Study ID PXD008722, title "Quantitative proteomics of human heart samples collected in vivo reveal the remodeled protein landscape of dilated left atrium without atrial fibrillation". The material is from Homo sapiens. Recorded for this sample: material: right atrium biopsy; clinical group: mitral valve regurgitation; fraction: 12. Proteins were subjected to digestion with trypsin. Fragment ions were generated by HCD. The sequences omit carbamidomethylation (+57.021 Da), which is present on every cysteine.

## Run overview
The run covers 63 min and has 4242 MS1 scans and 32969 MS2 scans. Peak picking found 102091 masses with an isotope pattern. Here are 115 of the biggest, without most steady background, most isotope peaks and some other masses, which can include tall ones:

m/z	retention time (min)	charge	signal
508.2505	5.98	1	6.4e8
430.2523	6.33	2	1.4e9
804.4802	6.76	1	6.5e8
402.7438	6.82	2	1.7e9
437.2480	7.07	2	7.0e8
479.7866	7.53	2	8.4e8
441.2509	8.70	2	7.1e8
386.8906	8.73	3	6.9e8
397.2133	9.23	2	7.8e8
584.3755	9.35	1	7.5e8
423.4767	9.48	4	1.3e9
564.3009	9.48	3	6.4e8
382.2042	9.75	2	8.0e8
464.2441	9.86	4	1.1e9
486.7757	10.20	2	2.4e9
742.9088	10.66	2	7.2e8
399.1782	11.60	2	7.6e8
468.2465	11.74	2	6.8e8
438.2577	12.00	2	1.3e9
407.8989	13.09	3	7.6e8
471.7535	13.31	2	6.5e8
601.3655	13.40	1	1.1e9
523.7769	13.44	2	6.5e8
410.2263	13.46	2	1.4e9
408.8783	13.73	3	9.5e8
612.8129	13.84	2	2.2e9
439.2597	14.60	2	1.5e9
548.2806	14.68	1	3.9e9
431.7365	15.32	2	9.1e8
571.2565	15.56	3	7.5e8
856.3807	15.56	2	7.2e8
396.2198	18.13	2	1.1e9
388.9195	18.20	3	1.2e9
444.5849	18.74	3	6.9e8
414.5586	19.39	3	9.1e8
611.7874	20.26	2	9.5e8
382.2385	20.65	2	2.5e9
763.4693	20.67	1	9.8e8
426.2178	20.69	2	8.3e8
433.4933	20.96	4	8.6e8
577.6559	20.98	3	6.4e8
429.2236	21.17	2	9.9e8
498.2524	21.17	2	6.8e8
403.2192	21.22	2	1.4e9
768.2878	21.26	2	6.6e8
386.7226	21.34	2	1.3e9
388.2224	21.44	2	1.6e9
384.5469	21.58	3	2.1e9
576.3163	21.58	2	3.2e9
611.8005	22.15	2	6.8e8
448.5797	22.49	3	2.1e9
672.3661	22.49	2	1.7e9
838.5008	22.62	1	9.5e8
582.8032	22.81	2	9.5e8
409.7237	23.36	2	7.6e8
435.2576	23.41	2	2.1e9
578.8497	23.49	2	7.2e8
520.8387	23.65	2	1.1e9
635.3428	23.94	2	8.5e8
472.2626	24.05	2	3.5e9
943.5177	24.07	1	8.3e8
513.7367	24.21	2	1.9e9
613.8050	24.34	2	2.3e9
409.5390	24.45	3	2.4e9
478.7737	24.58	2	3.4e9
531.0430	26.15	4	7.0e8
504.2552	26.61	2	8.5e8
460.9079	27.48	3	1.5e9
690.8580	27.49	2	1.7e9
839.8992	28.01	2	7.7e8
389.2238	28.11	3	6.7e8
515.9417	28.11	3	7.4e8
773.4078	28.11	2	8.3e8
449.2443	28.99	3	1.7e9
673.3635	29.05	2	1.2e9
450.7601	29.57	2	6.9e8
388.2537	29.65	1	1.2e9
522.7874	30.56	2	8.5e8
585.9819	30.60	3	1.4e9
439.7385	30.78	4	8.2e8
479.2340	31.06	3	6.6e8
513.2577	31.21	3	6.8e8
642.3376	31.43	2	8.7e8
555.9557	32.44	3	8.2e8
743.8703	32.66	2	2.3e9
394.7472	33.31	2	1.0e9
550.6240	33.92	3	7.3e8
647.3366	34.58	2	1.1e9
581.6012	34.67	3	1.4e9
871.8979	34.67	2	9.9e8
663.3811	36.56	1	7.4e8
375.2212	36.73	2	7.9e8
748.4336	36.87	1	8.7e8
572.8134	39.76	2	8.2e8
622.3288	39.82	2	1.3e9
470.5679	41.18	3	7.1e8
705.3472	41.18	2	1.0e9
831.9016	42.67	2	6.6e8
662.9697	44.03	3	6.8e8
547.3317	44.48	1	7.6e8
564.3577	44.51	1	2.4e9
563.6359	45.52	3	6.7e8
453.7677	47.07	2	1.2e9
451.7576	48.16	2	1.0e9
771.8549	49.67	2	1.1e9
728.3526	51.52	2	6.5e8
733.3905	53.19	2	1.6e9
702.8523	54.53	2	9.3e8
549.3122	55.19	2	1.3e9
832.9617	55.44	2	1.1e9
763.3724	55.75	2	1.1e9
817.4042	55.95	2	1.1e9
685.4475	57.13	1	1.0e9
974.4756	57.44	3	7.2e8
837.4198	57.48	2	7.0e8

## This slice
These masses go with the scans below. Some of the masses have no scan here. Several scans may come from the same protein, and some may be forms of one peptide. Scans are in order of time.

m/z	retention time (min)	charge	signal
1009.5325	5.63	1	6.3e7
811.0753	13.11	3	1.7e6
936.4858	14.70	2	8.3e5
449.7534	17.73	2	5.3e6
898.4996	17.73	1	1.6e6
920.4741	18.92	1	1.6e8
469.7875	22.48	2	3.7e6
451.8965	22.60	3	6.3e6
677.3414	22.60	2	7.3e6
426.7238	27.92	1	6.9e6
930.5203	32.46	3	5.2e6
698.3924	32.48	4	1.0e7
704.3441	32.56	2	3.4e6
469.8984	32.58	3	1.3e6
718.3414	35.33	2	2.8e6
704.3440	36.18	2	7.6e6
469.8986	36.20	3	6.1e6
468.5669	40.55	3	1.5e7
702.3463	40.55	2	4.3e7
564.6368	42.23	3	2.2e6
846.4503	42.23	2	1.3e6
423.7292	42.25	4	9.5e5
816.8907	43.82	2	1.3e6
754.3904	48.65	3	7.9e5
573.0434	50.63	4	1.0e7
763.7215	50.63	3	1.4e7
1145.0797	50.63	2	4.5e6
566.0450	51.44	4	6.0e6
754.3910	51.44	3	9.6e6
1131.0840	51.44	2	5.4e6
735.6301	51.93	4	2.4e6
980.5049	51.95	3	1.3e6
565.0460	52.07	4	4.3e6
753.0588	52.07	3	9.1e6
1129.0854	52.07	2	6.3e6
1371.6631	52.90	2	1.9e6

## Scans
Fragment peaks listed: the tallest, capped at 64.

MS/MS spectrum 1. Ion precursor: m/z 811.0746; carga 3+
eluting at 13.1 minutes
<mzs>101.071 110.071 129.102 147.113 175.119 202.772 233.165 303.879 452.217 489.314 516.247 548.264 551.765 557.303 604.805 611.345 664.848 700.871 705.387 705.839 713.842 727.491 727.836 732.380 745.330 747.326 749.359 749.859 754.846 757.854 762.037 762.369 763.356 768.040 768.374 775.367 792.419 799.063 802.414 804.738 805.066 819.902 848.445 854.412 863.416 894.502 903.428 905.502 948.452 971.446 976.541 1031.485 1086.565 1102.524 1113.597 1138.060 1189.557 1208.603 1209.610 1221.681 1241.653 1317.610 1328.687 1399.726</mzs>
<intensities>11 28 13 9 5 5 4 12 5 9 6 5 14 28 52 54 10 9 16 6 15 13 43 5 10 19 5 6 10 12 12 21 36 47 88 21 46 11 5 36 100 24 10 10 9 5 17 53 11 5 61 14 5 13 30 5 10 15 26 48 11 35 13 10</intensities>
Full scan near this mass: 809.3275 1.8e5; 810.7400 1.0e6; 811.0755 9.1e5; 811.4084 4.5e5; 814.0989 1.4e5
Interpretation: RASASSSQQQASQHALSSEVSRK via the M+1 peak (confidence 99%)
From: Myomesin-1 (MYOM1, P52179)
Peak identities: y1 = 147.113; y4 = 489.314; y6 = 705.387; y7 = 792.419; y8 = 905.502; y9 = 976.541; y10 = 1113.597; y10++ = 557.303; y11 = 1241.653; y12 = 1328.687; y12++ = 664.848; y13 = 1399.726; b8 = 775.367; b9 = 903.428; b9++ = 452.217; b10 = 1031.485; b10++ = 516.247; b11 = 1102.524; b11++ = 551.765; b12 = 1189.557; b13 = 1317.610; b14++ = 727.836; b15++ = 763.356; b16++ = 819.902; b17++ = 863.416; b19++ = 971.446; y1-H2O = 129.102; b15-NH3++ = 754.846; b17-H2O++ = 854.412; p-H2O+++ = 804.738; p-NH3+++ = 805.066; immonium Q = 101.071; immonium H = 110.071

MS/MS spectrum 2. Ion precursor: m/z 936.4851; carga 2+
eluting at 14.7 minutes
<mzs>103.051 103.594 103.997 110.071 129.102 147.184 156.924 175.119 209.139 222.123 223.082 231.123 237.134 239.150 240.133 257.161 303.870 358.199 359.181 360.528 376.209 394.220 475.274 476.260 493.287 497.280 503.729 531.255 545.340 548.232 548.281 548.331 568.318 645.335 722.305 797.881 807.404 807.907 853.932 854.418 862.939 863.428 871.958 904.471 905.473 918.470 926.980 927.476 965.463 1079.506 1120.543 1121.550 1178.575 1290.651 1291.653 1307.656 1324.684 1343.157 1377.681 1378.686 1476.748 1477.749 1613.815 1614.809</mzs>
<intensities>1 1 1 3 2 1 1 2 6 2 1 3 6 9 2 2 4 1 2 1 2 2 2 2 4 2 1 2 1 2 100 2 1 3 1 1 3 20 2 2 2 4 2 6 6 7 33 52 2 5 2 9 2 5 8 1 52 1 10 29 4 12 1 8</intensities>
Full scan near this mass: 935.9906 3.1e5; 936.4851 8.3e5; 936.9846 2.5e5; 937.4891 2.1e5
Interpretation: QKHVSGITDTEEERIK via the M+2 peak (confidence 90%)
From: Myomesin-1 (MYOM1, P52179)
Peak identities: y4 = 545.340; y7 = 904.471; y9 = 1120.543; y11 = 1290.651; y12 = 1377.681; y13 = 1476.748; y14 = 1613.815; y14++ = 807.404; b2 = 257.161; b3 = 394.220; b4 = 493.287; y1-H2O = 129.102; y15-NH3++ = 862.939; b2-H2O = 239.150; b2-NH3 = 240.133; b3-H2O = 376.209; b4-H2O = 475.274; b4-NH3 = 476.260; b11-H2O = 1178.575; p-NH3++ = 926.980; immonium H = 110.071; y14++ isotope = 807.907; y7 isotope = 905.473; p-NH3++ isotope = 927.476; y9 isotope = 1121.550; y11 isotope = 1291.653; y12 isotope = 1378.686; y13 isotope = 1477.749; y14 isotope = 1614.809

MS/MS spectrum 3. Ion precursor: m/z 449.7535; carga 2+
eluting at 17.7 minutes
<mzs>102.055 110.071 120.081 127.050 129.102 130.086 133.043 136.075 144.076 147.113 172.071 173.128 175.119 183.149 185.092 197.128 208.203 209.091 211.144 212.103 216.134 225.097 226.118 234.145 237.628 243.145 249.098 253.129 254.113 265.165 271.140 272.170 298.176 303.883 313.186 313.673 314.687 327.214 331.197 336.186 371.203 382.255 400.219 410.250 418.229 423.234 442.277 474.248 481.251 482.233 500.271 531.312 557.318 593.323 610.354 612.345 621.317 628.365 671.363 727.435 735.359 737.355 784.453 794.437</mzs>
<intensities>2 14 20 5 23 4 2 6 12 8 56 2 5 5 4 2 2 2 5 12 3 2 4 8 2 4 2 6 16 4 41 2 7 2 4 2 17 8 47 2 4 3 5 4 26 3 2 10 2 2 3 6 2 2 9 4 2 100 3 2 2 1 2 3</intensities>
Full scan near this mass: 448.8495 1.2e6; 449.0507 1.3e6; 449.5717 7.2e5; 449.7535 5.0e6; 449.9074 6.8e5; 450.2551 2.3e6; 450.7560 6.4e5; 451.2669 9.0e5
Interpretation: NGVPLSPSK (confidence 99%)
From: Myomesin-1 (MYOM1, P52179)
Peak identities: y1 = 147.113; y2 = 234.145; y3 = 331.197; y4 = 418.229; y5 = 531.312; y6 = 628.365; y6++ = 314.687; y7 = 727.435; y8 = 784.453; b2 = 172.071; b3 = 271.140; y1-H2O = 129.102; y1-NH3 = 130.086; y2-H2O = 216.134; y3-H2O = 313.186; y4-H2O = 400.219; y6-H2O = 610.354; b3-H2O = 253.129; b3-NH3 = 254.113; b8-NH3 = 735.359; a2 = 144.076; a3 = 243.145; internal PL-CO = 183.149; internal SP = 185.092; internal VP = 197.128; internal PL = 211.144; internal PLS = 298.176

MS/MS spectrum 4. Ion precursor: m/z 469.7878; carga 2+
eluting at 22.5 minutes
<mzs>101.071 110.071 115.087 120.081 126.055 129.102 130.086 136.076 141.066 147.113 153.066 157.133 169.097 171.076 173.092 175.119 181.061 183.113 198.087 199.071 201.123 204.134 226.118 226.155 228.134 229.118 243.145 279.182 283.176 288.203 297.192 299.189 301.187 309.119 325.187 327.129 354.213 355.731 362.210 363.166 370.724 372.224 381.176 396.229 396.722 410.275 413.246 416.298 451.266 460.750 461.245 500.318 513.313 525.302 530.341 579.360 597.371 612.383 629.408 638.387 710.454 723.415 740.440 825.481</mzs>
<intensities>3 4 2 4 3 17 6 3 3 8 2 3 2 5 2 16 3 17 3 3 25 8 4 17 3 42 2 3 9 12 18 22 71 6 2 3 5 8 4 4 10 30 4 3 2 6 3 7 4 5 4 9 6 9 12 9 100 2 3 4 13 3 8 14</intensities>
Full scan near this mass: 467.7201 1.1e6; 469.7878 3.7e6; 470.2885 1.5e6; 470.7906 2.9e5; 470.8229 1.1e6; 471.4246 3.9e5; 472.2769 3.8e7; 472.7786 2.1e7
Interpretation: LDIPKAPGK (confidence 99%)
From: Myomesin-1 (MYOM1, P52179)
Peak identities: y1 = 147.113; y2 = 204.134; y3 = 301.187; y4 = 372.224; y5 = 500.318; y6 = 597.371; y6++ = 299.189; y7 = 710.454; y7++ = 355.731; y8 = 825.481; y8++ = 413.246; b2 = 229.118; b6 = 638.387; y1-H2O = 129.102; y1-NH3 = 130.086; y3-H2O = 283.176; y4-H2O = 354.213; a2 = 201.123; internal AP = 169.097; internal APG = 226.118; internal PK = 226.155; internal PKA = 297.192; internal IPKA = 410.275; internal PKAPG = 451.266

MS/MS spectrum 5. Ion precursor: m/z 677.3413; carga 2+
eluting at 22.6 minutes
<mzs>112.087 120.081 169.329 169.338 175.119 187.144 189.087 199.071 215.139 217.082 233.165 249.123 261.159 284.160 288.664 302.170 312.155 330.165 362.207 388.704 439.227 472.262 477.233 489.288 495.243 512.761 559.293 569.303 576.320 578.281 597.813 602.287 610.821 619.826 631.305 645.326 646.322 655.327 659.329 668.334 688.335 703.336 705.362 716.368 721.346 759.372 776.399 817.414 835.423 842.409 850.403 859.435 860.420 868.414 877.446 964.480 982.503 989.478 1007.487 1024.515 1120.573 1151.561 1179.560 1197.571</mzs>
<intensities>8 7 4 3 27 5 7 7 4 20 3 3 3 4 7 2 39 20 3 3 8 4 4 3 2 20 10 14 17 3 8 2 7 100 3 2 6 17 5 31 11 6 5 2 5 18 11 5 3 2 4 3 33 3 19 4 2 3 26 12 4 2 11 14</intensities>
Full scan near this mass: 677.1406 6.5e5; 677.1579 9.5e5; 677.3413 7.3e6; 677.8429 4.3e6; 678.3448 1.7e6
Interpretation: DTLFTAESGTRR (confidence 99%)
From: Collagen alpha-1(XIV) chain (COL14A1, Q05707)
Peak identities: y1 = 175.119; y4 = 489.288; y5 = 576.320; y6 = 705.362; y7 = 776.399; y7++ = 388.704; y8 = 877.446; y8++ = 439.227; y9 = 1024.515; y9++ = 512.761; y10++ = 569.303; y11++ = 619.826; b2 = 217.082; b3 = 330.165; b4 = 477.233; b5 = 578.281; b11 = 1179.560; y4-NH3 = 472.262; y5-NH3 = 559.293; y6-NH3 = 688.335; y7-NH3 = 759.372; y8-H2O = 859.435; y8-NH3 = 860.420; y9-NH3 = 1007.487; y10-NH3 = 1120.573; y11-H2O++ = 610.821; b2-H2O = 199.071; b3-H2O = 312.155; b6-H2O = 631.305; a2 = 189.087; a3 = 302.170; a11 = 1151.561; p-H2O++ = 668.334; internal TL-CO = 187.144; internal TL = 215.139; internal LF-CO = 233.165; internal FT = 249.123; internal LF = 261.159; internal TLF = 362.207; immonium R-NH3 = 112.087; immonium F = 120.081

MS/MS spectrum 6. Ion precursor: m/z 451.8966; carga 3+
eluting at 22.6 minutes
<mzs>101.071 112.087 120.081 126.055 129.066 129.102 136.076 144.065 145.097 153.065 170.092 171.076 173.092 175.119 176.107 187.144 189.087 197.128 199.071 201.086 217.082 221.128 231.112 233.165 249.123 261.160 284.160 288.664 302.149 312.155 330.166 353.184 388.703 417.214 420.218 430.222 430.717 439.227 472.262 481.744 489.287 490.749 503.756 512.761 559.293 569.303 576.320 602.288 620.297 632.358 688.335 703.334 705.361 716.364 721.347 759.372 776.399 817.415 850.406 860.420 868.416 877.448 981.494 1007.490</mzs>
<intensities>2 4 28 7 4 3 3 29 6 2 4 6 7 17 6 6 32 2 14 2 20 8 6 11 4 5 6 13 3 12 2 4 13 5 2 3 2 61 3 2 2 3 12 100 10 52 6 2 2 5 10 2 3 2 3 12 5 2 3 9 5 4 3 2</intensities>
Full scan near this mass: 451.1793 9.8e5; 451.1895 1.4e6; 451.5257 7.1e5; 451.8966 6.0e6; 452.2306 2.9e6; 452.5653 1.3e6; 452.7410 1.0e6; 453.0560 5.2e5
Same neutral mass as scan 5, at another charge and at about the same time. The peaks in common include scan 5's y5, y6, y7, y7++, y8, y8++, y9++ and y10++.
Interpretation: DTLFTAESGTRR (confidence 99%)
From: Collagen alpha-1(XIV) chain (COL14A1, Q05707)
Peak identities: y1 = 175.119; y4 = 489.287; y5 = 576.320; y5++ = 288.664; y6 = 705.361; y6++ = 353.184; y7 = 776.399; y7++ = 388.703; y8 = 877.448; y8++ = 439.227; y9++ = 512.761; y10++ = 569.303; b2 = 217.082; b3 = 330.166; y4-NH3 = 472.262; y5-NH3 = 559.293; y6-NH3 = 688.335; y7-NH3 = 759.372; y8-NH3 = 860.420; y8-H2O++ = 430.222; y8-NH3++ = 430.717; y9-NH3 = 1007.490; y9-H2O++ = 503.756; b2-H2O = 199.071; b3-H2O = 312.155; a2 = 189.087; internal TA-CO = 145.097; internal TA = 173.092; internal AE = 201.086; internal FT-CO = 221.128; internal FT-H2O = 231.112; internal LF-CO = 233.165; internal FT = 249.123; internal LF = 261.160; immonium R-NH3 = 112.087; immonium F = 120.081

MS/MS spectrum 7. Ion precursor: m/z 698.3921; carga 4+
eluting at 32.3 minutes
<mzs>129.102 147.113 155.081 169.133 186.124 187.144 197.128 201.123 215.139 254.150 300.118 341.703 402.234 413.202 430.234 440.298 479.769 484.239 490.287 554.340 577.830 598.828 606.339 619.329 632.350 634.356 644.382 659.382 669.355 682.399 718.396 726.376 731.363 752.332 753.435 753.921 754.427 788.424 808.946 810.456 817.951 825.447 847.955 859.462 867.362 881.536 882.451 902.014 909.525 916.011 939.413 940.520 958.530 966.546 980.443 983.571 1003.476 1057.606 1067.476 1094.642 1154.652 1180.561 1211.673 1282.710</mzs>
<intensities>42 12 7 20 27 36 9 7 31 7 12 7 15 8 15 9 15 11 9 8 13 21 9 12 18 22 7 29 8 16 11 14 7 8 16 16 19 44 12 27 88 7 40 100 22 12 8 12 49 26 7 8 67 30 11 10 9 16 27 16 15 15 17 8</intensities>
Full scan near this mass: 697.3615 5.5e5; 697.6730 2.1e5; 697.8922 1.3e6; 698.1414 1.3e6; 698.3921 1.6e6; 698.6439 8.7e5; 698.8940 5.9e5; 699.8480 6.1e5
Interpretation: VRAINQAGVGKPSDLAGPVVAETRPGTK via the M+2 peak (confidence 99%)
From: Myomesin-1 (MYOM1, P52179)
Peak identities: y1 = 147.113; y4 = 402.234; y6 = 659.382; y7 = 788.424; y8 = 859.462; y8++ = 430.234; y9 = 958.530; y9++ = 479.769; y10 = 1057.606; y11 = 1154.652; y11++ = 577.830; y12 = 1211.673; y12++ = 606.339; y13 = 1282.710; y17++ = 847.955; y19++ = 940.520; b4 = 440.298; b5 = 554.340; b6 = 682.399; b6++ = 341.703; b7 = 753.435; b8 = 810.456; b9 = 909.525; b10 = 966.546; b11 = 1094.642; b15++ = 753.921; b17++ = 817.951; b19++ = 916.011; y1-H2O = 129.102; b17-H2O++ = 808.946; a9 = 881.536; internal GP = 155.081; internal PV-CO = 169.133; internal GK = 186.124; internal PV = 197.128; internal GPV = 254.150; internal PSD = 300.118; internal PSDL = 413.202; internal PSDLA = 484.239; b15++ isotope = 754.427

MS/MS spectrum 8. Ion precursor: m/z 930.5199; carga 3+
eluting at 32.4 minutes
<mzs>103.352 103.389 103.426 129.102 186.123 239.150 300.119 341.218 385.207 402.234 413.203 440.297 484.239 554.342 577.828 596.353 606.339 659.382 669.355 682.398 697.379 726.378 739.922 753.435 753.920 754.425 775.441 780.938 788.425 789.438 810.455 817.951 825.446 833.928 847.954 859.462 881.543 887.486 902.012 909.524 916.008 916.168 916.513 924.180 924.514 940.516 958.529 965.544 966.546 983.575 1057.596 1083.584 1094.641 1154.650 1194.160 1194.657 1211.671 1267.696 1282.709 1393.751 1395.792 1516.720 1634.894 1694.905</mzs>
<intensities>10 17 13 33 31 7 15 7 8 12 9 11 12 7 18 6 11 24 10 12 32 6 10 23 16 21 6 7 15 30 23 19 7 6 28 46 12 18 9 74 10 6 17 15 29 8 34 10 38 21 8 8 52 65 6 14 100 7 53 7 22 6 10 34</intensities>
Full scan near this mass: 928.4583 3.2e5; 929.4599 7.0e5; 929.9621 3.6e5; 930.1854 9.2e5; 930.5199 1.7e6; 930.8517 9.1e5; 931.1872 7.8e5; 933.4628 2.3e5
Interpretation: VRAINQAGVGKPSDLAGPVVAETRPGTK via the M+1 peak (confidence 99%)
From: Myomesin-1 (MYOM1, P52179)
Peak identities: y4 = 402.234; y6 = 659.382; y7 = 788.425; y8 = 859.462; y9 = 958.529; y10 = 1057.596; y11 = 1154.650; y11++ = 577.828; y12 = 1211.671; y12++ = 606.339; y13 = 1282.709; y14 = 1395.792; y17 = 1694.905; y17++ = 847.954; y19++ = 940.516; b4 = 440.297; b5 = 554.342; b6 = 682.398; b7 = 753.435; b8 = 810.455; b9 = 909.524; b10 = 966.546; b11 = 1094.641; b12++ = 596.353; b14 = 1393.751; b14++ = 697.379; b15++ = 753.920; b16++ = 789.438; b17 = 1634.894; b17++ = 817.951; b19++ = 916.008; b20++ = 965.544; b24++ = 1194.160; y1-H2O = 129.102; y4-NH3 = 385.207; b2-NH3 = 239.150; p-H2O+++ = 924.180; p-NH3+++ = 924.514; internal GK = 186.123; internal PSD = 300.119; internal PSDL = 413.203; internal PSDLA = 484.239; b15++ isotope = 754.425; b19++ isotope = 916.513; b24++ isotope = 1194.657

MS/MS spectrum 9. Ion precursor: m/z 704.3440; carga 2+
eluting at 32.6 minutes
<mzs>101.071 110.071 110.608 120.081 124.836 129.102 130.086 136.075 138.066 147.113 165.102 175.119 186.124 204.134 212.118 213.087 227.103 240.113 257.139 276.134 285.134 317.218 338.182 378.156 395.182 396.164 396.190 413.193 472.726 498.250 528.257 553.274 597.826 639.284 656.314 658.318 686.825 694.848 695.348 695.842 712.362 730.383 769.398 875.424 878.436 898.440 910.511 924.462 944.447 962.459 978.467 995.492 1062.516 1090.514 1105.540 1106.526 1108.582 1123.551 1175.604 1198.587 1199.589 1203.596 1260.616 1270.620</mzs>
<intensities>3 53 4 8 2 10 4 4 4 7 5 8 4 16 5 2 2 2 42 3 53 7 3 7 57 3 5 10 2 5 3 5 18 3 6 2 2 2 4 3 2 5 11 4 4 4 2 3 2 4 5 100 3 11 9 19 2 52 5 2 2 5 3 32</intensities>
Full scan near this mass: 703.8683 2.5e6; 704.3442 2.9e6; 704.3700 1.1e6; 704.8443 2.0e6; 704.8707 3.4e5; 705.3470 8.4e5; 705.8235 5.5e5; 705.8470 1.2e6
Interpretation: HFQPEIQW[+3.9949]YR (confidence 90%)
From: Myomesin-1 (MYOM1, P52179)
Peak identities: y1 = 175.119; y2 = 338.182; y3 = 528.257; y4 = 656.314; y5 = 769.398; y6 = 898.440; y7 = 995.492; y7++ = 498.250; y8 = 1123.551; y9 = 1270.620; b2 = 285.134; b3 = 413.193; b5 = 639.284; y7-NH3 = 978.467; y8-H2O = 1105.540; y8-NH3 = 1106.526; y8-H2O++ = 553.274; b3-H2O = 395.182; b3-NH3 = 396.164; a2 = 257.139; internal PE = 227.103; internal FQ = 276.134; internal PEIQW[+3.9949] = 658.318; immonium Q = 101.071; immonium H = 110.071; immonium F = 120.081; immonium Y = 136.075

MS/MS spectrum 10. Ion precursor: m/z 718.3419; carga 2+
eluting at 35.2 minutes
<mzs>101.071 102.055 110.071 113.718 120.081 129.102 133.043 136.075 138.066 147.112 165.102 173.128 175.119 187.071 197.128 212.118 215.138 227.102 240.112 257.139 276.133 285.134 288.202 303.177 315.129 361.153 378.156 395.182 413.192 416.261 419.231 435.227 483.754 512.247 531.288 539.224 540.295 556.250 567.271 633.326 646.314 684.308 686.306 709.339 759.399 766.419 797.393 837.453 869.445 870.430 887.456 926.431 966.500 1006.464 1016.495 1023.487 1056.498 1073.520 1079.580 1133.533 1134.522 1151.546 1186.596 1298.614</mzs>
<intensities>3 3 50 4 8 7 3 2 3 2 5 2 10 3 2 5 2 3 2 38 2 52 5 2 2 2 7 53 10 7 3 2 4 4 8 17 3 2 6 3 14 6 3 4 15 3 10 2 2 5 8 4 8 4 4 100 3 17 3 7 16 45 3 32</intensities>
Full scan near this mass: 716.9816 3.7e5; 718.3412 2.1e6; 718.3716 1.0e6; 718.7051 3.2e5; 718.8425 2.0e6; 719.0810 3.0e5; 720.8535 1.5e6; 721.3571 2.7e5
Compared with scan 9, the neutral mass is about 28.00 Da heavier. The peaks in common include scan 9's b2, b3 and y1. Moved by the same mass: scan 9's y3 to 556.250, y4 to 684.308, y5 to 797.393, y6 to 926.431, y7 to 1023.487.
Interpretation: HFQPEIQW[+31.9898]YR (confidence 90%)
From: Myomesin-1 (MYOM1, P52179)
Peak identities: y1 = 175.119; y3 = 556.250; y4 = 684.308; y5 = 797.393; y6 = 926.431; y7 = 1023.487; y7++ = 512.247; y8 = 1151.546; y9 = 1298.614; b2 = 285.134; b3 = 413.192; y3-NH3 = 539.224; y7-NH3 = 1006.464; y8-H2O = 1133.533; y8-NH3 = 1134.522; y8-H2O++ = 567.271; b3-H2O = 395.182; a2 = 257.139; p-H2O++ = 709.339; internal PE = 227.102; internal FQ = 276.133; immonium Q = 101.071; immonium E = 102.055; immonium H = 110.071; immonium F = 120.081; immonium Y = 136.075

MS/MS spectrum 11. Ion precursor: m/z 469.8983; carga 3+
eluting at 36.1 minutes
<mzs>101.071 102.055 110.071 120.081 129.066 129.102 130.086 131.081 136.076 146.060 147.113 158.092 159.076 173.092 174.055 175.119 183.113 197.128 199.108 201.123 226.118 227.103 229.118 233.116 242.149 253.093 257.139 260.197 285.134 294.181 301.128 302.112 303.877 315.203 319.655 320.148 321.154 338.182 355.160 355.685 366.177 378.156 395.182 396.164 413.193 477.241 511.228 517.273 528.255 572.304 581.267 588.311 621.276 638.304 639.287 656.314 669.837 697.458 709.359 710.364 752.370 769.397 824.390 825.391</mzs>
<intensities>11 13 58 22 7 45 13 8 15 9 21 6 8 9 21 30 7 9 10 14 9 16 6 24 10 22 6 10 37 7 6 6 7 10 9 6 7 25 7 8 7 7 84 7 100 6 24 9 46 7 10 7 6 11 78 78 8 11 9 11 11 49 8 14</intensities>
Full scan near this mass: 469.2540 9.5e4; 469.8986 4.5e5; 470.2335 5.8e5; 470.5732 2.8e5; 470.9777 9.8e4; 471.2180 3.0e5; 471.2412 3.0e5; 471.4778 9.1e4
Same neutral mass as scan 9, in a different charge state, but 4 min later. Recurring here: scan 9's b2, b3, b5, y1, y2, y3, y4 and y5.
Interpretation: HFQPEIQW[+3.9949]YR (confidence 90%)
From: Myomesin-1 (MYOM1, P52179)
Peak identities: y1 = 175.119; y2 = 338.182; y3 = 528.255; y4 = 656.314; y5 = 769.397; b2 = 285.134; b3 = 413.193; b5 = 639.287; b5++ = 320.148; b6 = 752.370; y1-NH3 = 158.092; y2-NH3 = 321.154; y3-NH3 = 511.228; y4-H2O = 638.304; b3-H2O = 395.182; b3-NH3 = 396.164; b5-H2O = 621.276; a2 = 257.139; internal PE-CO = 199.108; internal QP = 226.118; internal PE = 227.103; internal IQ = 242.149; internal QPE = 355.160; immonium Q = 101.071; immonium E = 102.055; immonium H = 110.071; immonium F = 120.081; immonium Y = 136.076

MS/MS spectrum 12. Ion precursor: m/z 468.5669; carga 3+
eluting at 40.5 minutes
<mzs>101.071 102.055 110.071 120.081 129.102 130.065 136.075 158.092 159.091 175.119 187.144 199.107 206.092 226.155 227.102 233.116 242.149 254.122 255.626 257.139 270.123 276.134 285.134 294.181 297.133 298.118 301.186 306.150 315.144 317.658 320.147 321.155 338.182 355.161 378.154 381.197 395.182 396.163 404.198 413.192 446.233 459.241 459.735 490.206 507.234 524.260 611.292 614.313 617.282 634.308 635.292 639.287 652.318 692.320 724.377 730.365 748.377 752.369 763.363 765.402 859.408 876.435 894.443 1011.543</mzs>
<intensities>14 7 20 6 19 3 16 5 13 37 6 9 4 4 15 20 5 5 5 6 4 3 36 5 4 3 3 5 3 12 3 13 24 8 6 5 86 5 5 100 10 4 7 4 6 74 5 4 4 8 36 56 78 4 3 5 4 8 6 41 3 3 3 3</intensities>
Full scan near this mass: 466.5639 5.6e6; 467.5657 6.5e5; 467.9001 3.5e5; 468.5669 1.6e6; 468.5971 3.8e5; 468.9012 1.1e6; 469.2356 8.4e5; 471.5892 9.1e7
Relative to scan 11, the neutral mass is about 3.99 Da lighter. Recurring here: scan 11's b2, b3, b5, b5++, b6, y1 and y2. Shifted by that mass: that scan's y3 to 524.260, y4 to 652.318, y5 to 765.402.
Interpretation: HFQPEIQWYR (confidence 99%)
From: Myomesin-1 (MYOM1, P52179)
Peak identities: y1 = 175.119; y2 = 338.182; y3 = 524.260; y4 = 652.318; y5 = 765.402; y6 = 894.443; b2 = 285.134; b3 = 413.192; b4++ = 255.626; b5 = 639.287; b5++ = 320.147; b6 = 752.369; y1-NH3 = 158.092; y2-NH3 = 321.155; y3-NH3 = 507.234; y3-NH3++ = 254.122; y4-H2O = 634.308; y4-NH3 = 635.292; y5-NH3 = 748.377; y6-H2O = 876.435; b3-H2O = 395.182; b3-NH3 = 396.163; a2 = 257.139; a5 = 611.292; a6 = 724.377; internal PE-CO = 199.107; internal PE = 227.102; internal IQ = 242.149; internal FQ = 276.134; internal QW = 315.144; internal QPE = 355.161; immonium Q = 101.071; immonium E = 102.055; immonium H = 110.071; immonium F = 120.081; immonium Y = 136.075; immonium W = 159.091

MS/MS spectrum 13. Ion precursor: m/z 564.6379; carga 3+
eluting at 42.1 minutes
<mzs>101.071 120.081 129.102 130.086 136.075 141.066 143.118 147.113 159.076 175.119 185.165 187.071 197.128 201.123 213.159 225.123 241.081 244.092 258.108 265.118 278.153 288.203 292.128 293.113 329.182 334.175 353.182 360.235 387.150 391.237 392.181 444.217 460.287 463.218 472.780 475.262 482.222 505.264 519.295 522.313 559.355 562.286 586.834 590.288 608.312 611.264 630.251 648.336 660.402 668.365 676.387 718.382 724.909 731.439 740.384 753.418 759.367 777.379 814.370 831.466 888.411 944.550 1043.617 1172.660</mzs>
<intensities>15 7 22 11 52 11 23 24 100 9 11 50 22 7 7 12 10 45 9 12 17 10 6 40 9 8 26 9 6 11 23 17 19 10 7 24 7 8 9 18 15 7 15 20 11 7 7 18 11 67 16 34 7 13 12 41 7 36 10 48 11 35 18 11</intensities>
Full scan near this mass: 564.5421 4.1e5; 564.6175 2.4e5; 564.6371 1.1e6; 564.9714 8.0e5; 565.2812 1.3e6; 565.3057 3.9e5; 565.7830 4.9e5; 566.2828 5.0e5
Interpretation: DAGIYEVILKDDRGK (confidence 99%)
From: Myomesin-1 (MYOM1, P52179)
Peak identities: y1 = 147.113; y3 = 360.235; y4 = 475.262; y5 = 590.288; y6 = 718.382; y7 = 831.466; y8 = 944.550; y8++ = 472.780; y9 = 1043.617; y9++ = 522.313; y10 = 1172.660; y10++ = 586.834; y11++ = 668.365; y12++ = 724.909; y13++ = 753.418; b2 = 187.071; b3 = 244.092; y1-H2O = 129.102; y1-NH3 = 130.086; a2 = 159.076; internal VI-CO = 185.165; internal VI = 213.159; internal YE-CO = 265.118; internal YE = 293.113; internal GIY = 334.175; internal YEV = 392.181; internal GIYE = 463.218; internal IYEV = 505.264; immonium Y = 136.075

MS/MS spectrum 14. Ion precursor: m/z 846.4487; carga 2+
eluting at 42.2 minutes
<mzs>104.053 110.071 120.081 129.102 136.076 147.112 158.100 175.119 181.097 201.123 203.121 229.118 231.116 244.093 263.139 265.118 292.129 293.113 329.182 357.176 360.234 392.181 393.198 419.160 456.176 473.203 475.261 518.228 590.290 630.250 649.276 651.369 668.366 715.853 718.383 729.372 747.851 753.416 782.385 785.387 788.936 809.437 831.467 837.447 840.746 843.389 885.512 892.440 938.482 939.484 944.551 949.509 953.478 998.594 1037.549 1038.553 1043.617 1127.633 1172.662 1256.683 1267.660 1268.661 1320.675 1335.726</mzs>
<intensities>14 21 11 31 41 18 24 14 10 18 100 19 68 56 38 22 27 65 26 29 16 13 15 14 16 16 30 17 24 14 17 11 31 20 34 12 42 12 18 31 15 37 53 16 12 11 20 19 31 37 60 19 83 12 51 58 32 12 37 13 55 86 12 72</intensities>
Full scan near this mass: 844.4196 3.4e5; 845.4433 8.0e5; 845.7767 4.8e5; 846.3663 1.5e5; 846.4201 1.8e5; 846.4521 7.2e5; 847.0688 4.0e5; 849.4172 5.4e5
The same neutral mass as scan 13, at another charge and at about the same time. Shared peaks include that scan's y5, y6, y7, y8, y9, y10, y11++ and y13++.
Interpretation: DAGIYEVILKDDRGK (confidence 99%)
From: Myomesin-1 (MYOM1, P52179)
Peak identities: y1 = 147.112; y3 = 360.234; y4 = 475.261; y5 = 590.290; y6 = 718.383; y7 = 831.467; y8 = 944.551; y9 = 1043.617; y10 = 1172.662; y11 = 1335.726; y11++ = 668.366; y13++ = 753.416; y14++ = 788.936; b3 = 244.093; b4 = 357.176; b6 = 649.276; y1-H2O = 129.102; a4 = 329.182; p-H2O++ = 837.447; internal YEV = 392.181; immonium Y = 136.076

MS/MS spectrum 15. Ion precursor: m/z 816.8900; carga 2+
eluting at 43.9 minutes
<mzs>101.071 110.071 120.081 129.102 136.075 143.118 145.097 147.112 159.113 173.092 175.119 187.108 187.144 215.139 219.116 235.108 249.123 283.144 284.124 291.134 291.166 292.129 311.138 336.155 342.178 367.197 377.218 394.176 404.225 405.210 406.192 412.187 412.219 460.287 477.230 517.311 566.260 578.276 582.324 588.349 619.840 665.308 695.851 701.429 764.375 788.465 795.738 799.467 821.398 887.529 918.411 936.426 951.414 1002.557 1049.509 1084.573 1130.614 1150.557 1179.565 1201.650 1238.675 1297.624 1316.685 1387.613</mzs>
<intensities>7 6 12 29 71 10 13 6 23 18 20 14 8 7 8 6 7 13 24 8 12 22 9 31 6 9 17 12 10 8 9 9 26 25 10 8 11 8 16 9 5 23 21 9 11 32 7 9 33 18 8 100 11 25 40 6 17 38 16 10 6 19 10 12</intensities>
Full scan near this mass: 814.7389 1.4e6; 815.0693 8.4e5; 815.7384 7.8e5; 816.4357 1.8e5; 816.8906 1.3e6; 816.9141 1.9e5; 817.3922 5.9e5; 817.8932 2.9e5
Interpretation: TAYFTIN[+0.9840]GVSTADSGK (confidence 99%)
From: Myomesin-1 (MYOM1, P52179)
Peak identities: y1 = 147.112; y3 = 291.166; y4 = 406.192; y5 = 477.230; y6 = 578.276; y7 = 665.308; y8 = 764.375; y9 = 821.398; y10 = 936.426; y11 = 1049.509; y12 = 1150.557; y13 = 1297.624; b2 = 173.092; b3 = 336.155; y1-H2O = 129.102; y2-NH3 = 187.108; y10-H2O = 918.411; b5-H2O = 566.260; a2 = 145.097; internal TI-CO = 187.144; internal TI = 215.139; internal AY = 235.108; internal FT = 249.123; internal YF-CO = 283.144; internal YF = 311.138; internal YFT-H2O = 394.176; internal YFT = 412.187; immonium F = 120.081; immonium Y = 136.075

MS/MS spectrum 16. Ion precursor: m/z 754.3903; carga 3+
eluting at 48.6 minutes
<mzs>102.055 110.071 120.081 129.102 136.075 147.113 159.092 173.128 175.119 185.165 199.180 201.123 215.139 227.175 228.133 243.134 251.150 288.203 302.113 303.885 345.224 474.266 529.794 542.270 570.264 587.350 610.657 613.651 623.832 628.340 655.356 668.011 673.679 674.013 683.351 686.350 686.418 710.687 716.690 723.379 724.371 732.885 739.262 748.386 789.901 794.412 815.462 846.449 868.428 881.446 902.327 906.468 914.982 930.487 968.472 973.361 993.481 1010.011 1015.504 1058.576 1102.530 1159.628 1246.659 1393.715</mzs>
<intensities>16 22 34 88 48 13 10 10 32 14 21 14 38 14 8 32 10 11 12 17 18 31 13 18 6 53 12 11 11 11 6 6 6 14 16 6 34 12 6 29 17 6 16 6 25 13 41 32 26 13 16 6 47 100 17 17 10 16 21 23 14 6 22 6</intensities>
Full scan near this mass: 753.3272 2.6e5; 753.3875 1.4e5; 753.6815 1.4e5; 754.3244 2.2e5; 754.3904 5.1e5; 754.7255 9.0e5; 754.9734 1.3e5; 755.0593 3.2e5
Interpretation: IEW[+3.9949]HLNAFSTKDEVIEAVR (confidence 90%)
From: Collagen alpha-1(XIV) chain (COL14A1, Q05707)
Peak identities: y1 = 175.119; y3 = 345.224; y4 = 474.266; y5 = 587.350; y6 = 686.418; y7 = 815.462; y8 = 930.487; y9 = 1058.576; y9++ = 529.794; y10 = 1159.628; y11 = 1246.659; y11++ = 623.832; y12 = 1393.715; y13++ = 732.885; y14++ = 789.901; y15++ = 846.449; y16++ = 914.982; y17++ = 1010.011; y17+++ = 673.679; y18+++ = 716.690; b2 = 243.134; b4 = 570.264; b5 = 683.351; b7 = 868.428; b8 = 1015.504; b9 = 1102.530; y13-NH3++ = 724.371; y16-NH3++ = 906.468; a2 = 215.139; a4 = 542.270; a5 = 655.356; p-H2O+++ = 748.386; internal LN = 228.133; internal HL = 251.150; immonium E = 102.055; immonium H = 110.071; immonium F = 120.081; immonium W = 159.092; y17+++ isotope = 674.013

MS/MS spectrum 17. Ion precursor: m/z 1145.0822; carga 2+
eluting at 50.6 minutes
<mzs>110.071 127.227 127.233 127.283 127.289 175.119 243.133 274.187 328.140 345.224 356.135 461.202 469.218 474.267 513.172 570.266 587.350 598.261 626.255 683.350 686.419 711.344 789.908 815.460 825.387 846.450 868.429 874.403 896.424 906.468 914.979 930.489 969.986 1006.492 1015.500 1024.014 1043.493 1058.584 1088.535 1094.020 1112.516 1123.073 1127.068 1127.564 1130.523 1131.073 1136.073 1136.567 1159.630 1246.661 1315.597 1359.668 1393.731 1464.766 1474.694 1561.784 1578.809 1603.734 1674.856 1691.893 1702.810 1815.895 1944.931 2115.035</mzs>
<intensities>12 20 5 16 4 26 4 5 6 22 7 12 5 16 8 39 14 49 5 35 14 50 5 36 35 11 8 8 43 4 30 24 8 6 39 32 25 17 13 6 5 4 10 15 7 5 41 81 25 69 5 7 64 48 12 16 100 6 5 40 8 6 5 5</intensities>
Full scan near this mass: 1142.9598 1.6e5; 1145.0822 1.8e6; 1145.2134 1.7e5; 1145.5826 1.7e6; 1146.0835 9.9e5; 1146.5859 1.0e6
Compared with scan 16, this peptide measures about 28.00 Da heavier. The peaks in common include that scan's y8, y9, y10, y11, y12, y14++, y15++ and y16++. Shifted by that mass: scan 16's b4 to 598.261, b5 to 711.344, b7 to 896.424, b8 to 1043.493, b9 to 1130.523.
Interpretation: IEW[+31.9898]HLNAFSTKDEVIEAVR (confidence 90%)
From: Collagen alpha-1(XIV) chain (COL14A1, Q05707)
Peak identities: y1 = 175.119; y2 = 274.187; y3 = 345.224; y4 = 474.267; y5 = 587.350; y6 = 686.419; y7 = 815.460; y8 = 930.489; y9 = 1058.584; y10 = 1159.630; y11 = 1246.661; y12 = 1393.731; y13 = 1464.766; y14 = 1578.809; y14++ = 789.908; y15 = 1691.893; y15++ = 846.450; y16++ = 914.979; y17++ = 1024.014; y18++ = 1088.535; b2 = 243.133; b3 = 461.202; b4 = 598.261; b5 = 711.344; b6 = 825.387; b7 = 896.424; b8 = 1043.493; b9 = 1130.523; b11 = 1359.668; b12 = 1474.694; b13 = 1603.734; b14 = 1702.810; b15 = 1815.895; b16 = 1944.931; b18 = 2115.035; y14-NH3 = 1561.784; y15-NH3 = 1674.856; y16-NH3++ = 906.468; y17-NH3++ = 1015.500; b9-H2O = 1112.516; a4 = 570.266; a5 = 683.350; a7 = 868.429; p-H2O++ = 1136.073; p-NH3++ = 1136.567; internal W[+31.9898]H-CO = 328.140; internal W[+31.9898]H = 356.135; internal W[+31.9898]HL = 469.218; immonium H = 110.071

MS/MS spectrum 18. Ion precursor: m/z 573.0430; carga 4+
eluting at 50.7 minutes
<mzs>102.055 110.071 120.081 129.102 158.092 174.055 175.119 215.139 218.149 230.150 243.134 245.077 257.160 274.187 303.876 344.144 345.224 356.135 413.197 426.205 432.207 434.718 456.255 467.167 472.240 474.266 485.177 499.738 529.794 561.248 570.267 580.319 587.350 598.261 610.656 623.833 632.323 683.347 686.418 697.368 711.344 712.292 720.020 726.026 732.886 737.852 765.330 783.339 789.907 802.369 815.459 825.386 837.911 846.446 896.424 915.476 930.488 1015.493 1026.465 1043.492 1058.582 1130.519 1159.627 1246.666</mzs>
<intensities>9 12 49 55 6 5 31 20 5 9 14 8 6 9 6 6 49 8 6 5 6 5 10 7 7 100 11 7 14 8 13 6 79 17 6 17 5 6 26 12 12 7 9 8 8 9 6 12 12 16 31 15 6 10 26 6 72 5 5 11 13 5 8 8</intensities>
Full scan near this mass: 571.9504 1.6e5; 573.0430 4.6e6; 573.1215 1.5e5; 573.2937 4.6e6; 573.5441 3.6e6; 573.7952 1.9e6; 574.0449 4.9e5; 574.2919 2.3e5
The same neutral mass as scan 17, at another charge and at about the same time. Recurring here: that scan's y6, y7, y8, y9, y10, y11, y14++ and y15++.
Interpretation: IEW[+31.9898]HLNAFSTKDEVIEAVR (confidence 85%) / something unlisted (confidence 15%)
From: Collagen alpha-1(XIV) chain (COL14A1, Q05707)
Peak identities: y1 = 175.119; y2 = 274.187; y3 = 345.224; y4 = 474.266; y5 = 587.350; y6 = 686.418; y7 = 815.459; y8 = 930.488; y9 = 1058.582; y9++ = 529.794; y10 = 1159.627; y10++ = 580.319; y11 = 1246.666; y11++ = 623.833; y12++ = 697.368; y13++ = 732.886; y14++ = 789.907; y15++ = 846.446; y18+++ = 726.026; b2 = 243.134; b4 = 598.261; b5 = 711.344; b6 = 825.386; b6++ = 413.197; b7 = 896.424; b8 = 1043.492; b9 = 1130.519; b12++ = 737.852; b13++ = 802.369; y1-NH3 = 158.092; y2-NH3 = 257.160; y4-H2O = 456.255; y17-NH3++ = 1015.493; b8-NH3 = 1026.465; a2 = 215.139; a4 = 570.267; a5 = 683.347; internal TK = 230.150; internal DE = 245.077; internal DEV = 344.144; internal W[+31.9898]H = 356.135; internal STKD = 432.207; internal EW[+31.9898]H-H2O = 467.167; internal KDEV = 472.240; internal EW[+31.9898]H = 485.177; immonium E = 102.055; immonium H = 110.071; immonium F = 120.081

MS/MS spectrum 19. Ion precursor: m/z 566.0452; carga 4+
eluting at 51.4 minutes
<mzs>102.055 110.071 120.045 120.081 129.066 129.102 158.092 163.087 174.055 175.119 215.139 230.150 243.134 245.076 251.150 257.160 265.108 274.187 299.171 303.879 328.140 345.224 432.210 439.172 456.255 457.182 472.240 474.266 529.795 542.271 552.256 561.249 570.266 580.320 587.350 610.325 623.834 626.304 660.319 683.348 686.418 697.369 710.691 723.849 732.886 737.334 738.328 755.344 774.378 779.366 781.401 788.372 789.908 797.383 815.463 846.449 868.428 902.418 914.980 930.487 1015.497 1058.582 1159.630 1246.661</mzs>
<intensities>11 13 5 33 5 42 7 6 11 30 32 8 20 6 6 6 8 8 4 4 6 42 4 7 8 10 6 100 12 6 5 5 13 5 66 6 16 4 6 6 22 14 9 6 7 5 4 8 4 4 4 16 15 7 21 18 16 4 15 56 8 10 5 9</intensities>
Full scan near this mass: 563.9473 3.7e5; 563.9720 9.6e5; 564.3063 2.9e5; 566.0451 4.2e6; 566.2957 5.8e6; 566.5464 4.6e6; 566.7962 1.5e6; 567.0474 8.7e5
Same neutral mass as scan 16, in a different charge state, but 3 min later. Recurring here: scan 16's y9++, y10, y11, y11++, y13++, y14++, y15++ and y16++.
Interpretation: IEW[+3.9949]HLNAFSTKDEVIEAVR (confidence 90%)
From: Collagen alpha-1(XIV) chain (COL14A1, Q05707)
Peak identities: y1 = 175.119; y2 = 274.187; y3 = 345.224; y4 = 474.266; y5 = 587.350; y6 = 686.418; y7 = 815.463; y8 = 930.487; y9 = 1058.582; y9++ = 529.795; y10 = 1159.630; y10++ = 580.320; y11 = 1246.661; y11++ = 623.834; y12++ = 697.369; y13++ = 732.886; y14++ = 789.908; y15++ = 846.449; y16++ = 914.980; y16+++ = 610.325; b2 = 243.134; b4 = 570.266; b5 = 683.348; b7 = 868.428; b8 = 1015.497; b12++ = 723.849; b13++ = 788.372; y1-NH3 = 158.092; y2-NH3 = 257.160; y4-H2O = 456.255; y14-NH3++ = 781.401; b4-H2O = 552.256; b13-H2O++ = 779.366; a2 = 215.139; a4 = 542.271; internal TK = 230.150; internal DE = 245.076; internal HL = 251.150; internal LNA = 299.171; internal W[+3.9949]H = 328.140; internal STKD = 432.210; internal EW[+3.9949]H-H2O = 439.172; internal EW[+3.9949]H = 457.182; internal KDEV = 472.240; immonium E = 102.055; immonium H = 110.071; immonium F = 120.081

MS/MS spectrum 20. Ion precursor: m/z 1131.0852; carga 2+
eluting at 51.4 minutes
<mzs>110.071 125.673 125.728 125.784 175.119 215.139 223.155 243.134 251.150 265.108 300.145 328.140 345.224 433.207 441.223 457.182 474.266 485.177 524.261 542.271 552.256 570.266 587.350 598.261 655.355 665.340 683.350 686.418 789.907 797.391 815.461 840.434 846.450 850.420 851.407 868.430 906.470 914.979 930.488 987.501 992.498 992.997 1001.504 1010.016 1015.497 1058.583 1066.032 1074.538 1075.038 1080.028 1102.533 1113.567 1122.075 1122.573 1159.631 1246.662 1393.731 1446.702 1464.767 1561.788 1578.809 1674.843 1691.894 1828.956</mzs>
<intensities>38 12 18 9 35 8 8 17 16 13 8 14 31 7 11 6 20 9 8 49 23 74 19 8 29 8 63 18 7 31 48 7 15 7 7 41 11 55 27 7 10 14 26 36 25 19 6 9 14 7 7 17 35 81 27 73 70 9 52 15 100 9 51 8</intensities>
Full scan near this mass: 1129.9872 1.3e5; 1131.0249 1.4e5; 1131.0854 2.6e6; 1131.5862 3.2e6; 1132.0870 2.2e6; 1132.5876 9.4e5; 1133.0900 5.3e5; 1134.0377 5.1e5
Same neutral mass as scan 19, in a different charge state and at about the same time. The peaks in common include that scan's y7, y8, y9, y10, y11, y14++, y15++ and y16++.
Interpretation: IEW[+3.9949]HLNAFSTKDEVIEAVR (confidence 90%)
From: Collagen alpha-1(XIV) chain (COL14A1, Q05707)
Peak identities: y1 = 175.119; y3 = 345.224; y4 = 474.266; y5 = 587.350; y6 = 686.418; y7 = 815.461; y8 = 930.488; y9 = 1058.583; y10 = 1159.631; y11 = 1246.662; y12 = 1393.731; y13 = 1464.767; y14 = 1578.809; y14++ = 789.907; y15 = 1691.894; y15++ = 846.450; y16 = 1828.956; y16++ = 914.979; y17++ = 1010.016; y18++ = 1074.538; b2 = 243.134; b3 = 433.207; b4 = 570.266; b5 = 683.350; b6 = 797.391; b7 = 868.430; b8 = 1015.497; b9 = 1102.533; b12 = 1446.702; y14-NH3 = 1561.788; y16-NH3++ = 906.470; y17-NH3++ = 1001.504; y18-NH3++ = 1066.032; b4-H2O = 552.256; b5-H2O = 665.340; b7-H2O = 850.420; b7-NH3 = 851.407; a2 = 215.139; a4 = 542.271; a5 = 655.355; a7 = 840.434; a8 = 987.501; p-H2O++ = 1122.075; p-NH3++ = 1122.573; internal HL-CO = 223.155; internal HL = 251.150; internal W[+3.9949]H-CO = 300.145; internal W[+3.9949]H = 328.140; internal W[+3.9949]HL = 441.223; internal EW[+3.9949]H = 457.182; immonium H = 110.071; y18++ isotope = 1075.038

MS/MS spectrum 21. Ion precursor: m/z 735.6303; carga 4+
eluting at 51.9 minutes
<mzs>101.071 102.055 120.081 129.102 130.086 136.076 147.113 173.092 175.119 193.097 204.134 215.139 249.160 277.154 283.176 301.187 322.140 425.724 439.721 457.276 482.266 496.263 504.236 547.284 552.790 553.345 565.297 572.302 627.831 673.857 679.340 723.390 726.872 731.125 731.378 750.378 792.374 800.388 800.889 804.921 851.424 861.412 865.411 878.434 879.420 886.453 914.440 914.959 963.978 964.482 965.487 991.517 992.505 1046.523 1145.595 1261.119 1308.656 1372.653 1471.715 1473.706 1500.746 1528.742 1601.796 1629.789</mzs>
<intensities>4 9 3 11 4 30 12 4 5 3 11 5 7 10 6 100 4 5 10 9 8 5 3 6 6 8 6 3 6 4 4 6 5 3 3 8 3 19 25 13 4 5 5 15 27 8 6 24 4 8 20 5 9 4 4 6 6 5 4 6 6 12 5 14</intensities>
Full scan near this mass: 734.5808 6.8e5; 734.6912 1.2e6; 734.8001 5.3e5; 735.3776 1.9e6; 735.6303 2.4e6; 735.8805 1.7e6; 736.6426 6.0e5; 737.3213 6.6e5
Interpretation: QPDKIGGAEITGYYVNYREVIDGVPGK via the M+1 peak (confidence 90%)
From: Myomesin-1 (MYOM1, P52179)
Peak identities: y1 = 147.113; y2 = 204.134; y3 = 301.187; y5 = 457.276; y6 = 572.302; y12++ = 673.857; y13++ = 723.390; y14++ = 804.921; y15++ = 886.453; y16++ = 914.959; y17++ = 965.487; y1-H2O = 129.102; y1-NH3 = 130.086; y3-H2O = 283.176; b5-NH3 = 565.297; b7-NH3 = 679.340; b8-NH3 = 750.378; b9-H2O = 878.434; b9-NH3 = 879.420; b9-H2O++ = 439.721; b10-H2O = 991.517; b10-NH3 = 992.505; b10-H2O++ = 496.263; b11-NH3++ = 547.284; b23-H2O++ = 1261.119; a1 = 101.071; p-NH3++++ = 731.125; internal IT = 215.139; internal TGY = 322.140; immonium E = 102.055; immonium Y = 136.076; p-NH3++++ isotope = 731.378

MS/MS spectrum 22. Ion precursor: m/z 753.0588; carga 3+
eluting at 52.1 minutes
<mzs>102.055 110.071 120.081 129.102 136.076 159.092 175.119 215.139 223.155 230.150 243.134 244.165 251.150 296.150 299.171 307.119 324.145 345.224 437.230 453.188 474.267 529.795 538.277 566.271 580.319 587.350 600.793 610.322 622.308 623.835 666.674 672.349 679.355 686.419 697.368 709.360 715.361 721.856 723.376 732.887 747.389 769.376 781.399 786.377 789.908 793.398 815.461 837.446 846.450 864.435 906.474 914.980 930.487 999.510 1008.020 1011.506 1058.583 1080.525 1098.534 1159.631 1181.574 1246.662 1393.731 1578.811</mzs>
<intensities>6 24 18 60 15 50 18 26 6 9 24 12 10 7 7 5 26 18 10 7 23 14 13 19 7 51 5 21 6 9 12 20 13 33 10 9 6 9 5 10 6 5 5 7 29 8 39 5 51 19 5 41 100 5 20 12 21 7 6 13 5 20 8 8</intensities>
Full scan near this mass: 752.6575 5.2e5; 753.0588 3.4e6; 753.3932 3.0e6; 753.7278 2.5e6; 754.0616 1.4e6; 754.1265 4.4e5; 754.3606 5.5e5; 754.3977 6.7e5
Against scan 16, this peptide measures about 3.99 Da lighter. The peaks in common include scan 16's y10, y11, y11++, y12, y13++, y14++, y15++ and y16++. Shifted by that mass: that scan's b4 to 566.271, b5 to 679.355, b7 to 864.435, b8 to 1011.506, b9 to 1098.534.
Interpretation: IEWHLNAFSTKDEVIEAVR (confidence 99%)
From: Collagen alpha-1(XIV) chain (COL14A1, Q05707)
Peak identities: y1 = 175.119; y3 = 345.224; y4 = 474.267; y5 = 587.350; y6 = 686.419; y7 = 815.461; y8 = 930.487; y9 = 1058.583; y9++ = 529.795; y10 = 1159.631; y10++ = 580.319; y11 = 1246.662; y11++ = 623.835; y12 = 1393.731; y12++ = 697.368; y13++ = 732.887; y14 = 1578.811; y14++ = 789.908; y15++ = 846.450; y16++ = 914.980; y16+++ = 610.322; y17++ = 1008.020; y17+++ = 672.349; y18+++ = 715.361; b2 = 243.134; b4 = 566.271; b5 = 679.355; b6 = 793.398; b7 = 864.435; b8 = 1011.506; b9 = 1098.534; b12++ = 721.856; b13++ = 786.377; y14-NH3++ = 781.399; y15-H2O++ = 837.446; y16-NH3++ = 906.474; y17-NH3++ = 999.510; b9-H2O = 1080.525; b10-H2O = 1181.574; a2 = 215.139; a4 = 538.277; p-NH3+++ = 747.389; internal HL-CO = 223.155; internal TK = 230.150; internal HL = 251.150; internal WH-CO = 296.150; internal LNA = 299.171; internal WH = 324.145; internal WHL = 437.230; internal EWH = 453.188; immonium E = 102.055; immonium H = 110.071; immonium F = 120.081; immonium W = 159.092

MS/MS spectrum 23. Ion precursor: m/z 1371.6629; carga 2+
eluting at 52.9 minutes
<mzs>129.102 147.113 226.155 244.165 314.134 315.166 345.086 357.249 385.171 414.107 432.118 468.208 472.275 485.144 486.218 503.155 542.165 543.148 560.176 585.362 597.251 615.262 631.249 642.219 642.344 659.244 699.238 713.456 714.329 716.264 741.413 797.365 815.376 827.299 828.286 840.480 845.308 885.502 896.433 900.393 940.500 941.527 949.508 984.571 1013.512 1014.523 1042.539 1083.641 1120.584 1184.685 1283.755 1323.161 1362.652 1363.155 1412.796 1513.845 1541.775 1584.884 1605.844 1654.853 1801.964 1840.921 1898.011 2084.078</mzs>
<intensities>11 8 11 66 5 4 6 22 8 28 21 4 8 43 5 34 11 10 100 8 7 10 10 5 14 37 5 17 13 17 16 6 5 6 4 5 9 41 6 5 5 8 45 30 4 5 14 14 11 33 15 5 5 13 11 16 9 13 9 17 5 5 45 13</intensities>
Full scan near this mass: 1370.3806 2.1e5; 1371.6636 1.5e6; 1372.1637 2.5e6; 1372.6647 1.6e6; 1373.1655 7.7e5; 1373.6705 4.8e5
Interpretation: CSN[-17.0265]SAGVGEPSEATEVTVVGDKLDIPK (confidence 70%) / something unlisted (confidence 30%)
From: Myomesin-1 (MYOM1, P52179), if the peptide is right
Peak identities: y1 = 147.113; y2 = 244.165; y3 = 357.249; y4 = 472.275; y5 = 585.362; y6 = 713.456; y8 = 885.502; y9 = 984.571; y10 = 1083.641; y11 = 1184.685; y12 = 1283.755; y13 = 1412.796; y14 = 1513.845; y15 = 1584.884; y18 = 1898.011; y18++ = 949.508; y20 = 2084.078; y20++ = 1042.539; y22++ = 1120.584; b3 = 345.086; b4 = 432.118; b5 = 503.155; b6 = 560.176; b7 = 659.244; b8 = 716.264; b9 = 845.308; y1-H2O = 129.102; y2-H2O = 226.155; y18-H2O++ = 940.500; b4-H2O = 414.107; b5-H2O = 485.144; b6-H2O = 542.165; b6-NH3 = 543.148; b7-NH3 = 642.219; b8-NH3 = 699.238; b9-H2O = 827.299; b9-NH3 = 828.286; a7 = 631.249; p-H2O++ = 1362.652; p-NH3++ = 1363.155; internal EPS = 314.134; internal SAGV = 315.166; internal PSEA = 385.171; internal PSEAT = 486.218; internal PSEATE = 615.262

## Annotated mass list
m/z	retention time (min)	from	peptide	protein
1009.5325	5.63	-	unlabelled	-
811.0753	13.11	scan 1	RASASSSQQQASQHALSSEVSRK via the M+1 peak	MYOM1
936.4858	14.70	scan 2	QKHVSGITDTEEERIK via the M+2 peak	MYOM1
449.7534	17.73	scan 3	NGVPLSPSK	MYOM1
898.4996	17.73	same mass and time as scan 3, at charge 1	NGVPLSPSK	MYOM1
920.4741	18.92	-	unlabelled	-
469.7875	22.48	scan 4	LDIPKAPGK	MYOM1
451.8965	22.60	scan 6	DTLFTAESGTRR	COL14A1
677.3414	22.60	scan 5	DTLFTAESGTRR	COL14A1
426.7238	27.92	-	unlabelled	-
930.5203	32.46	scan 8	VRAINQAGVGKPSDLAGPVVAETRPGTK via the M+1 peak	MYOM1
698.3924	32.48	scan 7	VRAINQAGVGKPSDLAGPVVAETRPGTK via the M+2 peak	MYOM1
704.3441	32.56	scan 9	HFQPEIQW[+3.9949]YR	MYOM1
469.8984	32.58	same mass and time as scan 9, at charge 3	HFQPEIQW[+3.9949]YR	MYOM1
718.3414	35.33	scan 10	HFQPEIQW[+31.9898]YR	MYOM1
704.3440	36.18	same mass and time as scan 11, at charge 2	HFQPEIQW[+3.9949]YR	MYOM1
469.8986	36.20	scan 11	HFQPEIQW[+3.9949]YR	MYOM1
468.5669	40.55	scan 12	HFQPEIQWYR	MYOM1
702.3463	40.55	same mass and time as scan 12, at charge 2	HFQPEIQWYR	MYOM1
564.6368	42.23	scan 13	DAGIYEVILKDDRGK	MYOM1
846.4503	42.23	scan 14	DAGIYEVILKDDRGK	MYOM1
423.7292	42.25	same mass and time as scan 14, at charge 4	DAGIYEVILKDDRGK	MYOM1
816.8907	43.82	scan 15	TAYFTIN[+0.9840]GVSTADSGK	MYOM1
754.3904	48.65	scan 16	IEW[+3.9949]HLNAFSTKDEVIEAVR	COL14A1
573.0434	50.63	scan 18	IEW[+31.9898]HLNAFSTKDEVIEAVR	COL14A1
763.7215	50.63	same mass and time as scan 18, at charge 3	IEW[+31.9898]HLNAFSTKDEVIEAVR	COL14A1
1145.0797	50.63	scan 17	IEW[+31.9898]HLNAFSTKDEVIEAVR	COL14A1
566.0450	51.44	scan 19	IEW[+3.9949]HLNAFSTKDEVIEAVR	COL14A1
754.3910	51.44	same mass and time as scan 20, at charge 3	IEW[+3.9949]HLNAFSTKDEVIEAVR	COL14A1
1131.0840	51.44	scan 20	IEW[+3.9949]HLNAFSTKDEVIEAVR	COL14A1
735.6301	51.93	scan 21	QPDKIGGAEITGYYVNYREVIDGVPGK via the M+1 peak	MYOM1
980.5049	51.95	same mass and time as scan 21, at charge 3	QPDKIGGAEITGYYVNYREVIDGVPGK via the M+1 peak	MYOM1
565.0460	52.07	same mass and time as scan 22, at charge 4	IEWHLNAFSTKDEVIEAVR	COL14A1
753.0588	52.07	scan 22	IEWHLNAFSTKDEVIEAVR	COL14A1
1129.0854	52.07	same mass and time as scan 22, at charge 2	IEWHLNAFSTKDEVIEAVR	COL14A1
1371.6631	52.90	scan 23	CSN[-17.0265]SAGVGEPSEATEVTVVGDKLDIPK (uncertain)	MYOM1, if the peptide is right

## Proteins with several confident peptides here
- Scans 1, 2, 3, 4, 7, 8, 9, 10, 11, 12, 13, 14, 15 and 21: 9 peptides of Myomesin-1 (MYOM1, P52179). These scans cover residues 63-85, 145-160, 436-454, 736-744, 956-982, 1115-1142, 1422-1436 and 1628-1643 of its 1685 residues. Scan 23 may belong here too.
- Scans 5, 6, 16, 17, 18, 19, 20 and 22: 2 peptides of Collagen alpha-1(XIV) chain (COL14A1, Q05707). These scans cover residues 208-226 and 1121-1132 of its 1796 residues.